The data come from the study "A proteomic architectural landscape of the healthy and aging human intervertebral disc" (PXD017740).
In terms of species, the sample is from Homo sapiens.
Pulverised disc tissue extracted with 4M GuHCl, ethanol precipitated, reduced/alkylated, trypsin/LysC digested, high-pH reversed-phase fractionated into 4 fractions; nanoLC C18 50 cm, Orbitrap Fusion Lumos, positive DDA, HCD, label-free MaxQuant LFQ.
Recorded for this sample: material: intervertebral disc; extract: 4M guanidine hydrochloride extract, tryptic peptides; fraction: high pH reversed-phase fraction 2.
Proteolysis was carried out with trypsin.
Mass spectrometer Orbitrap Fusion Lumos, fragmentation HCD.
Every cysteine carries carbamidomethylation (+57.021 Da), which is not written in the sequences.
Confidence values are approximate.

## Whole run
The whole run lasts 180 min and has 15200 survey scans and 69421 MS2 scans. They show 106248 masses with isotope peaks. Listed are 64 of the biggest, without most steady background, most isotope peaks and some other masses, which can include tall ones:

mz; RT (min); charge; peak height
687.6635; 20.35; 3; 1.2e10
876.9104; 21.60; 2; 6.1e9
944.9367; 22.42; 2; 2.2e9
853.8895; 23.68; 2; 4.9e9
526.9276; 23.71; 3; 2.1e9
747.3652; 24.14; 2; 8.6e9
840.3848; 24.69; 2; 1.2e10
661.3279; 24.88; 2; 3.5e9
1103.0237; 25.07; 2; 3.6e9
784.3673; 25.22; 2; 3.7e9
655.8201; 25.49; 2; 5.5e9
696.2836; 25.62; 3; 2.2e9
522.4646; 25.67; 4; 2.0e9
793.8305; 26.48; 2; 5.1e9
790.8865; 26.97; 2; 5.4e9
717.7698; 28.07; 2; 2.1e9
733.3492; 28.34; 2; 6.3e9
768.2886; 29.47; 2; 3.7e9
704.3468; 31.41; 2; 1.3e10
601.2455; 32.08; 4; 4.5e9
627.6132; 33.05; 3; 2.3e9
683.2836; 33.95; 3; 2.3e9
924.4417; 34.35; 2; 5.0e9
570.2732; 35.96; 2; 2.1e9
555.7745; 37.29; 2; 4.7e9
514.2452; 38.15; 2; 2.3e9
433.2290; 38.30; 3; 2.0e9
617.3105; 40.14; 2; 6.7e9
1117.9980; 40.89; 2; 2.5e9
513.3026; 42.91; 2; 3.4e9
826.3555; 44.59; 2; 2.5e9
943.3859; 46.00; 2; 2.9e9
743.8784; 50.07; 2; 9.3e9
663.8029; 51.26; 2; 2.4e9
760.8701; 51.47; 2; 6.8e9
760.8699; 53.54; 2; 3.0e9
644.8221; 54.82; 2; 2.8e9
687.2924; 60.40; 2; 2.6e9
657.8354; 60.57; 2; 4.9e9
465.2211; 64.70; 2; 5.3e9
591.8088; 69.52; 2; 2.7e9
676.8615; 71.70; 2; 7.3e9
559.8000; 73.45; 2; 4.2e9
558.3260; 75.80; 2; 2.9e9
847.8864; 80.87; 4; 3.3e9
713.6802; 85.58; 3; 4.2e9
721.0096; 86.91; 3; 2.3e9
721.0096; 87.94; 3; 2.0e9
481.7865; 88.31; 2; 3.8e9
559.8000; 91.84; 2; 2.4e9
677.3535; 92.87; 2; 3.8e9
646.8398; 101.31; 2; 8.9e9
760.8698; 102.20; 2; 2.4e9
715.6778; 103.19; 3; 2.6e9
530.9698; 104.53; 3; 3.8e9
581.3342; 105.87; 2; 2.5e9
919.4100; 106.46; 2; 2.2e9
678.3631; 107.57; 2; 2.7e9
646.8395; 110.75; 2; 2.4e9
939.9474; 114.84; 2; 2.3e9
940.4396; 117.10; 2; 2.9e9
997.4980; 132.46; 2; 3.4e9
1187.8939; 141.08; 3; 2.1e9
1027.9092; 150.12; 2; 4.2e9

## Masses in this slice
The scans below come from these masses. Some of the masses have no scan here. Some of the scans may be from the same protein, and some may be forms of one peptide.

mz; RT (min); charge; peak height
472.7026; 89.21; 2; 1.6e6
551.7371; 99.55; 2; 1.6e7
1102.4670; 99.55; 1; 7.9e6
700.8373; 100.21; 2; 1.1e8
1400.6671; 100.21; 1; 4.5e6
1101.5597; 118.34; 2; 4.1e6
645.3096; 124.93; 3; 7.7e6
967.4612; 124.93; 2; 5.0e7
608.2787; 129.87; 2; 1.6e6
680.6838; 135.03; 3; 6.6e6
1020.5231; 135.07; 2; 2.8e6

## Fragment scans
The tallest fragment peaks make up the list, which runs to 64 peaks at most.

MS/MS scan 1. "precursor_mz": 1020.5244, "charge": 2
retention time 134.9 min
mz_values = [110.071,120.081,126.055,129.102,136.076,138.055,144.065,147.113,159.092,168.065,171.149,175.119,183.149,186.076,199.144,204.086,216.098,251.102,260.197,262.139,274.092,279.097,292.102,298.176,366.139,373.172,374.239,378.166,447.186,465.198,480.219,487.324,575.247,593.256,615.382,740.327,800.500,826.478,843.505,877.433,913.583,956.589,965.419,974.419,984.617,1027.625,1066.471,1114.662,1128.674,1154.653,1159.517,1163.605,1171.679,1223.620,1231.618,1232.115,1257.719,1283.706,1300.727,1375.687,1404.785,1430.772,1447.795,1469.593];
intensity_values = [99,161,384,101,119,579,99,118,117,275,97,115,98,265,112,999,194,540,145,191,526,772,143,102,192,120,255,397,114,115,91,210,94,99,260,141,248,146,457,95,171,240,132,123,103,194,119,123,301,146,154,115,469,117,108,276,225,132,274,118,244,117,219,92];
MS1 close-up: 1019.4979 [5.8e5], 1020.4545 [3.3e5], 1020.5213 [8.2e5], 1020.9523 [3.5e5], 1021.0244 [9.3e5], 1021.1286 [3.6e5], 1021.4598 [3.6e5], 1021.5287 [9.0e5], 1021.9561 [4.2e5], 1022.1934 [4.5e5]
Putative peptide: DYVSQFEGSALGK(+43.01)QLNLK
Posterior probability: 90%
Lower-ranked matches: none in contention
Protein: Apolipoprotein A-I (APOA1, P02647)
Fragment matches: 120.081 imm. F | 129.102 y1-H2O+ | 136.076 imm. Y | 147.113 y1+ | 216.098 int. SQ | 251.102 a2+ | 260.197 y2+ | 279.097 b2+ | 374.239 y3+ | 378.166 b3+ | 447.186 b4-H2O+ | 465.198 b4+ | 487.324 y4+ | 575.247 b5-H2O+ | 593.256 b5+ | 615.382 y5+ | 740.327 b6+ | 826.478 y7-NH3+ | 843.505 y7+ | 956.589 y8+ | 1027.625 y9+ | 1114.662 y10+ | 1154.653 y11-NH3+ | 1171.679 y11+ | 1283.706 y12-NH3+ | 1300.727 y12+ | 1430.772 y13-NH3+ | 1447.795 y13+

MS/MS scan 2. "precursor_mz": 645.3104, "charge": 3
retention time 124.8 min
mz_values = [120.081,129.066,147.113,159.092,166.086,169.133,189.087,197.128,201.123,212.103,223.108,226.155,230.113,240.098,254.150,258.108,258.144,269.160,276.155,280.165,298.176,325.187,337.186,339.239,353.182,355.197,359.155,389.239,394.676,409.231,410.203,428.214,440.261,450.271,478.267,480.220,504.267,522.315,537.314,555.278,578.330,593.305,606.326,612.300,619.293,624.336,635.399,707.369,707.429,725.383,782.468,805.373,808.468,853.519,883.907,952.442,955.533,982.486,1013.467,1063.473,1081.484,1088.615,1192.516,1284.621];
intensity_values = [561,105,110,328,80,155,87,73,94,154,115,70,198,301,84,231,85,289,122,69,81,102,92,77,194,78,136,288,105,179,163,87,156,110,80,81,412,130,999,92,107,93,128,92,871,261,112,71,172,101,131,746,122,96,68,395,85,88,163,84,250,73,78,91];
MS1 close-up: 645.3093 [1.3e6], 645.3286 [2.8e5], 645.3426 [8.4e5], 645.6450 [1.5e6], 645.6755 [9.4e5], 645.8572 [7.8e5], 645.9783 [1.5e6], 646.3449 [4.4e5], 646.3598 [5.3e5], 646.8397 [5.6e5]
Putative peptide: EQLGPVTQEFWDN(+0.98)LEK
Posterior probability: 99%
Lower-ranked matches: none in contention
Protein: Apolipoprotein A-I (APOA1, P02647)
Fragment matches: 120.081 imm. F | 147.113 y1+ | 159.092 imm. W | 169.133 int. PV-CO | 197.128 int. PV | 201.123 int. VT | 230.113 a2+ | 240.098 b2-H2O+ | 254.150 int. GPV | 258.108 b2+ | 258.144 y2-H2O+ | 276.155 y2+ | 280.165 int. PVT-H2O | 298.176 int. PVT | 353.182 b3-H2O+ | 355.197 int. GPVT | 359.155 int. TQE | 389.239 y3+ | 394.676 y6-NH3++ | 410.203 b4-H2O+ | 428.214 b4+ | 504.267 y4+ | 555.278 int. PVTQE | 606.326 b6-H2O+ | 619.293 y5+ | 624.336 b6+ | 707.369 b7-H2O+ | 725.383 b7+ | 805.373 y6+ | 952.442 y7+ | 982.486 b9+ | 1063.473 y8-H2O+ | 1081.484 y8+ | 1192.516 y9-NH3+

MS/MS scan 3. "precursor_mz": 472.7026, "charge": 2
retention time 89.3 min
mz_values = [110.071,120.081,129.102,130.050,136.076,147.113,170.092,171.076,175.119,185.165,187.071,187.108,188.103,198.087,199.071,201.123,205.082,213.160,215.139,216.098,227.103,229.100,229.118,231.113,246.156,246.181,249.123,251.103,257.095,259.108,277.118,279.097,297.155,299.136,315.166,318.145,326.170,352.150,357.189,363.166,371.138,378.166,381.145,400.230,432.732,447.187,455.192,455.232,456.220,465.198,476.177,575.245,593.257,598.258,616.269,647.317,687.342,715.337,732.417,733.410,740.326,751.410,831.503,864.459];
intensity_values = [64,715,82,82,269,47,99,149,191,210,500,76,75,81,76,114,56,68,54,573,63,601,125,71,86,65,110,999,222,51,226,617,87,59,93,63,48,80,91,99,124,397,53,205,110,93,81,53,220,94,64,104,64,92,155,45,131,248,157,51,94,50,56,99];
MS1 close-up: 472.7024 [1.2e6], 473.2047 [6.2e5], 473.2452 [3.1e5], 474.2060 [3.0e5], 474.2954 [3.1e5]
Compared with scan 1, this peptide measures about 1095.64 Da lighter. Shared peaks include scan 1's b2+, b3+, b4+, b5+ and b6+. Shifted by that mass: scan 1's y12+ to 205.082 (y2+ here), y13+ to 352.150 (y3+ here).
Putative peptide: DYVSQFEG
Posterior probability: 95%
Lower-ranked matches: none in contention
Protein: Apolipoprotein A-I (APOA1, P02647)
Fragment matches: 120.081 imm. F | 136.076 imm. Y | 187.071 y2-H2O+ | 205.082 y2+ | 251.103 a2+ | 279.097 b2+ | 297.155 int. VSQ-H2O | 315.166 int. VSQ | 352.150 y3+ | 363.166 int. SQF | 378.166 b3+ | 447.187 b4-H2O+ | 465.198 b4+ | 575.245 b5-H2O+ | 593.257 b5+ | 740.326 b6+

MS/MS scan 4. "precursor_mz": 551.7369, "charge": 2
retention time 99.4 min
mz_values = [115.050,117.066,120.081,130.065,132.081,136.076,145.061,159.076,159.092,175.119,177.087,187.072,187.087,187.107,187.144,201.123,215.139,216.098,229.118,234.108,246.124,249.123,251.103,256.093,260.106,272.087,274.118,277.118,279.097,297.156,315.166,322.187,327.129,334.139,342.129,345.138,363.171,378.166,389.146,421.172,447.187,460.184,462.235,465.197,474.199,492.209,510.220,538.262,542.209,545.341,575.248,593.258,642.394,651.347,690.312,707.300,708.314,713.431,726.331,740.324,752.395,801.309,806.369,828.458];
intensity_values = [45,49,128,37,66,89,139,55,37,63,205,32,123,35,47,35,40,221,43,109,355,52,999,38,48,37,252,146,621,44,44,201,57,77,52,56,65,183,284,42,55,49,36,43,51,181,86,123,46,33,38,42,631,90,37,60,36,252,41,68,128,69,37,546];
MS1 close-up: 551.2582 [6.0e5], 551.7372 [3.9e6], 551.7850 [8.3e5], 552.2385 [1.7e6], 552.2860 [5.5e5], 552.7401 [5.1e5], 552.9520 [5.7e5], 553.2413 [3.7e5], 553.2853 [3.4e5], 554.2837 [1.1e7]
Compared with scan 3, this peptide measures about 158.07 Da heavier. Recurring here: that scan's b2+, b3+, b4+, b5+ and b6+. Moved by the same mass: scan 3's y3+ to 510.220 (y5+ here).
Putative peptide: DYVSQFEGSA
Posterior probability: 99%
Lower-ranked matches: none in contention
Protein: Apolipoprotein A-I (APOA1, P02647)
Fragment matches: 117.066 int. GS-CO | 120.081 imm. F | 136.076 imm. Y | 145.061 int. GS | 159.076 y2-H2O+ | 177.087 y2+ | 187.072 int. EG | 187.107 int. VS | 216.098 y3-H2O+ | 234.108 y3+ | 249.123 int. FE-CO | 251.103 a2+ | 277.118 int. FE | 279.097 b2+ | 297.156 int. VSQ-H2O | 315.166 int. VSQ | 334.139 int. FEG | 345.138 y4-H2O+ | 378.166 b3+ | 421.172 int. FEGS | 447.187 b4-H2O+ | 462.235 int. VSQF | 465.197 b4+ | 492.209 y5-H2O+ | 510.220 y5+ | 575.248 b5-H2O+ | 593.258 b5+ | 707.300 y7-H2O+ | 740.324 b6+ | 806.369 y8-H2O+

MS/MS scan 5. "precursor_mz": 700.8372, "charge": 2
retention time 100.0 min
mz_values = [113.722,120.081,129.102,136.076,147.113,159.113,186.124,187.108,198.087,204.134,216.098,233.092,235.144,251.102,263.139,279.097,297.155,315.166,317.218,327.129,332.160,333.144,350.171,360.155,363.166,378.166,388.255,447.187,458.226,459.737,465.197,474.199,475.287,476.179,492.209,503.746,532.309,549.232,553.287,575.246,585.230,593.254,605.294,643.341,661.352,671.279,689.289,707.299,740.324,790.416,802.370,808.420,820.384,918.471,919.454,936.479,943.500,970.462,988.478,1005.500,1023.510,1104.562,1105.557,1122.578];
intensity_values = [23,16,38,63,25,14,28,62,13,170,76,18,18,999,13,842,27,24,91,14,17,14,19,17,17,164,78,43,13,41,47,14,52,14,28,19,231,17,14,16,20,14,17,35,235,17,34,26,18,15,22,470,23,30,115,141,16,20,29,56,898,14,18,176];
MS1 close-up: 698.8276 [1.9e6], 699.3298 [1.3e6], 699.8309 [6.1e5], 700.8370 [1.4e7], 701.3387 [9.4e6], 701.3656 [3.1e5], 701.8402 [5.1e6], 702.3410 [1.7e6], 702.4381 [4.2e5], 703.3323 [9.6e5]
Compared with scan 4, the neutral mass is about 298.20 Da heavier. The peaks in common include scan 4's b2+, b3+, b4+, b5+ and b6+. Moved by the same mass: scan 4's y2+ to 475.287 (y5+ here), y3+ to 532.309 (y6+ here), y5+ to 808.420 (y8+ here).
Putative peptide: DYVSQFEGSALGK
Posterior probability: 99%
Lower-ranked matches: none in contention
Protein: Apolipoprotein A-I (APOA1, P02647)
Fragment matches: 120.081 imm. F | 129.102 y1-H2O+ | 136.076 imm. Y | 147.113 y1+ | 186.124 y2-H2O+ | 187.108 y2-NH3+ | 198.087 int. SQ-H2O | 204.134 y2+ | 216.098 int. SQ | 235.144 int. YV-CO | 251.102 a2+ | 263.139 int. YV | 279.097 b2+ | 297.155 int. VSQ-H2O | 315.166 int. VSQ | 317.218 y3+ | 350.171 a3+ | 360.155 b3-H2O+ | 363.166 int. SQF | 378.166 b3+ | 388.255 y4+ | 447.187 b4-H2O+ | 459.737 y9-H2O++ | 465.197 b4+ | 475.287 y5+ | 492.209 int. SQFE | 503.746 y10-NH3++ | 532.309 y6+ | 575.246 b5-H2O+ | 593.254 b5+ | 643.341 y7-H2O+ | 661.352 y7+ | 740.324 b6+ | 790.416 y8-H2O+ | 808.420 y8+ | 918.471 y9-H2O+ | 919.454 y9-NH3+ | 936.479 y9+ | 1005.500 y10-H2O+ | 1023.510 y10+ | 1104.562 y11-H2O+ | 1105.557 y11-NH3+ | 1122.578 y11+

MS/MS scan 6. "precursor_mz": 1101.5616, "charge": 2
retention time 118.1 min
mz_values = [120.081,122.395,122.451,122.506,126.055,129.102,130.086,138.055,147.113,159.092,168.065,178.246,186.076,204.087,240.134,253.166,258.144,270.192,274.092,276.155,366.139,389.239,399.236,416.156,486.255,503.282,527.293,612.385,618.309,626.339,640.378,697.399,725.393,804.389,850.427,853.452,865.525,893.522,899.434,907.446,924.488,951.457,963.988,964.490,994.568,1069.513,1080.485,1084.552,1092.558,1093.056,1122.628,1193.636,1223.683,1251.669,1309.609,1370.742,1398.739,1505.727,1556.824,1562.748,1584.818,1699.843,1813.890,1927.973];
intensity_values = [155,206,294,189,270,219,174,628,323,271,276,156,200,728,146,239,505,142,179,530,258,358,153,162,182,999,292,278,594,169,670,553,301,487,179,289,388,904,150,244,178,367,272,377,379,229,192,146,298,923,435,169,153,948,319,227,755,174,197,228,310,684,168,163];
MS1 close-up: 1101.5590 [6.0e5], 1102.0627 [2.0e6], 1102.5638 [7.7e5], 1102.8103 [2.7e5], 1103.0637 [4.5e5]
Relative to scan 2, the neutral mass is about 268.20 Da heavier. Recurring here: scan 2's y1+, y2+ and y3+.
Putative peptide: LREQLGPVTQEFWDNLEK
Posterior probability: 99%
Lower-ranked matches: none in contention
Protein: Apolipoprotein A-I (APOA1, P02647)
Fragment matches: 120.081 imm. F | 129.102 y1-H2O+ | 130.086 y1-NH3+ | 147.113 y1+ | 159.092 imm. W | 253.166 b2-NH3+ | 258.144 y2-H2O+ | 270.192 b2+ | 276.155 y2+ | 389.239 y3+ | 399.236 b3+ | 416.156 int. WDN | 486.255 y4-NH3+ | 503.282 y4+ | 527.293 b4+ | 612.385 a5+ | 618.309 y5+ | 626.339 b11++ | 640.378 b5+ | 697.399 b6+ | 804.389 y6+ | 850.427 b14++ | 865.525 a8+ | 893.522 b8+ | 907.446 b15++ | 951.457 y7+ | 963.988 b16++ | 964.490 b16++ 13C | 994.568 b9+ | 1092.558 parent-H2O++ | 1093.056 parent-NH3++ | 1122.628 b10+ | 1251.669 b11+ | 1309.609 y10+ | 1370.742 a12+ | 1398.739 b12+ | 1505.727 y12+ | 1556.824 a13+ | 1562.748 y13+ | 1584.818 b13+ | 1699.843 b14+ | 1813.890 b15+

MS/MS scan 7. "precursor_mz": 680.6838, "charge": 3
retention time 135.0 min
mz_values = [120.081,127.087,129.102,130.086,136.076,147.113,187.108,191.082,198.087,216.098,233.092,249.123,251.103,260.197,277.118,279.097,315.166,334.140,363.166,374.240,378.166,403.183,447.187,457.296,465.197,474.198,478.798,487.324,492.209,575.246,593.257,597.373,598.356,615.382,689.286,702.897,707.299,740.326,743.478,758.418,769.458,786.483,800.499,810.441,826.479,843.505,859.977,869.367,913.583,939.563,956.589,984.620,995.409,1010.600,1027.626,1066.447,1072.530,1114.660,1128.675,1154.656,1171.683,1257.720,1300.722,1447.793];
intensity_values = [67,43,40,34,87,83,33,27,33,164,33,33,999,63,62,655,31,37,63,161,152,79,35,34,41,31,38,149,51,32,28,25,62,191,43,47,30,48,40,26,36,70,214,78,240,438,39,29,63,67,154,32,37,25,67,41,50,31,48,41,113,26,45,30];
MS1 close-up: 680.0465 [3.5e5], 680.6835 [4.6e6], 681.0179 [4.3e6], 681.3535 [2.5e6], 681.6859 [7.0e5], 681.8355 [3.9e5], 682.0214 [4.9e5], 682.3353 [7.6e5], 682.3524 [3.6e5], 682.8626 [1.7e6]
Same neutral mass as scan 1, at another charge and at about the same time. Recurring here: that scan's y5+, y7+, y8+, y9+, y10+, y11+, y12+ and y13+.
Putative peptide: DYVSQFEGSALGK(+43.01)QLNLK
Posterior probability: 90%
Lower-ranked matches: none in contention
Protein: Apolipoprotein A-I (APOA1, P02647)
Fragment matches: 120.081 imm. F | 129.102 y1-H2O+ | 130.086 y1-NH3+ | 136.076 imm. Y | 147.113 y1+ | 187.108 int. VS | 198.087 int. SQ-H2O | 216.098 int. SQ | 249.123 int. FE-CO | 251.103 a2+ | 260.197 y2+ | 277.118 int. FE | 279.097 b2+ | 315.166 int. VSQ | 334.140 int. FEG | 363.166 int. SQF | 374.240 y3+ | 378.166 b3+ | 447.187 b4-H2O+ | 465.197 b4+ | 478.798 y8++ | 487.324 y4+ | 492.209 int. SQFE | 575.246 b5-H2O+ | 593.257 b5+ | 598.356 y5-NH3+ | 615.382 y5+ | 740.326 b6+ | 769.458 y6-NH3+ | 786.483 y6+ | 826.479 y7-NH3+ | 843.505 y7+ | 869.367 b7+ | 939.563 y8-NH3+ | 956.589 y8+ | 995.409 b9-H2O+ | 1010.600 y9-NH3+ | 1027.626 y9+ | 1066.447 b10-H2O+ | 1114.660 y10+ | 1154.656 y11-NH3+ | 1171.683 y11+ | 1300.722 y12+ | 1447.793 y13+

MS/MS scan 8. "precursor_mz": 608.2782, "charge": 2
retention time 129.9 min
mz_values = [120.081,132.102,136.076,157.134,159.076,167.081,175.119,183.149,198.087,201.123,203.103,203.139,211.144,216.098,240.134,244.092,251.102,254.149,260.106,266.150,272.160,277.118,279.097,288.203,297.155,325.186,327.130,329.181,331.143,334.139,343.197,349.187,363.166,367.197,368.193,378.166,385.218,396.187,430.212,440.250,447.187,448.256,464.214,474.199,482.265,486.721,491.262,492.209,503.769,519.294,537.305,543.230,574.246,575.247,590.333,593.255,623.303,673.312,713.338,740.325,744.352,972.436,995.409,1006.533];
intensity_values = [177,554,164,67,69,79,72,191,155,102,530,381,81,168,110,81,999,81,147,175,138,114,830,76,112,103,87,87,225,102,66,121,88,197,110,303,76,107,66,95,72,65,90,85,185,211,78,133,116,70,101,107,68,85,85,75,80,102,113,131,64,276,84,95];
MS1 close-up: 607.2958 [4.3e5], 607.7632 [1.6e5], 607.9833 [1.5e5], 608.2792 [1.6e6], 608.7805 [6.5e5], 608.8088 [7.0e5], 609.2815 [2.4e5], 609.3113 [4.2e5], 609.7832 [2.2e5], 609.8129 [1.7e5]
Compared with scan 4, this peptide measures about 113.08 Da heavier. Shared peaks include scan 4's b2+, b3+, b5+ and b6+. Moved by the same mass: that scan's y5+ to 623.303 (y6+ here).
Putative peptide: DYVSQFEGSAL
Posterior probability: 99%
Lower-ranked matches: none in contention
Protein: Apolipoprotein A-I (APOA1, P02647)
Fragment matches: 120.081 imm. F | 132.102 y1+ | 136.076 imm. Y | 159.076 int. SA | 198.087 int. SQ-H2O | 203.139 y2+ | 216.098 int. SQ | 251.102 a2+ | 272.160 y3-H2O+ | 277.118 int. FE | 279.097 b2+ | 329.181 y4-H2O+ | 334.139 int. FEG | 363.166 int. SQF | 378.166 b3+ | 447.187 b4-H2O+ | 492.209 int. SQFE | 575.247 b5-H2O+ | 593.255 b5+ | 623.303 y6+ | 740.325 b6+ | 995.409 b9-H2O+

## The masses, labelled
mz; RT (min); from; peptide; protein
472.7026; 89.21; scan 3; DYVSQFEG; APOA1
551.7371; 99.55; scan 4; DYVSQFEGSA; APOA1
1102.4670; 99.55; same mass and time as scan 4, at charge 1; DYVSQFEGSA; APOA1
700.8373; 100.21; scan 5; DYVSQFEGSALGK; APOA1
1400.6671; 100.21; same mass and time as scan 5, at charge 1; DYVSQFEGSALGK; APOA1
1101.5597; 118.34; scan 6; LREQLGPVTQEFWDNLEK; APOA1
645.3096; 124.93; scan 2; EQLGPVTQEFWDN(+0.98)LEK; APOA1
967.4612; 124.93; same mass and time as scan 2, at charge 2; EQLGPVTQEFWDN(+0.98)LEK; APOA1
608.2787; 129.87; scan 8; DYVSQFEGSAL; APOA1
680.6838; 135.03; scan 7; DYVSQFEGSALGK(+43.01)QLNLK; APOA1
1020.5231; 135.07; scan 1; DYVSQFEGSALGK(+43.01)QLNLK; APOA1

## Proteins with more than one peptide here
- Scans 1, 2, 3, 4, 5, 6, 7 and 8: 7 peptides of Apolipoprotein A-I (APOA1, P02647). These scans cover residues 52-69 and 84-101 of its 267 residues.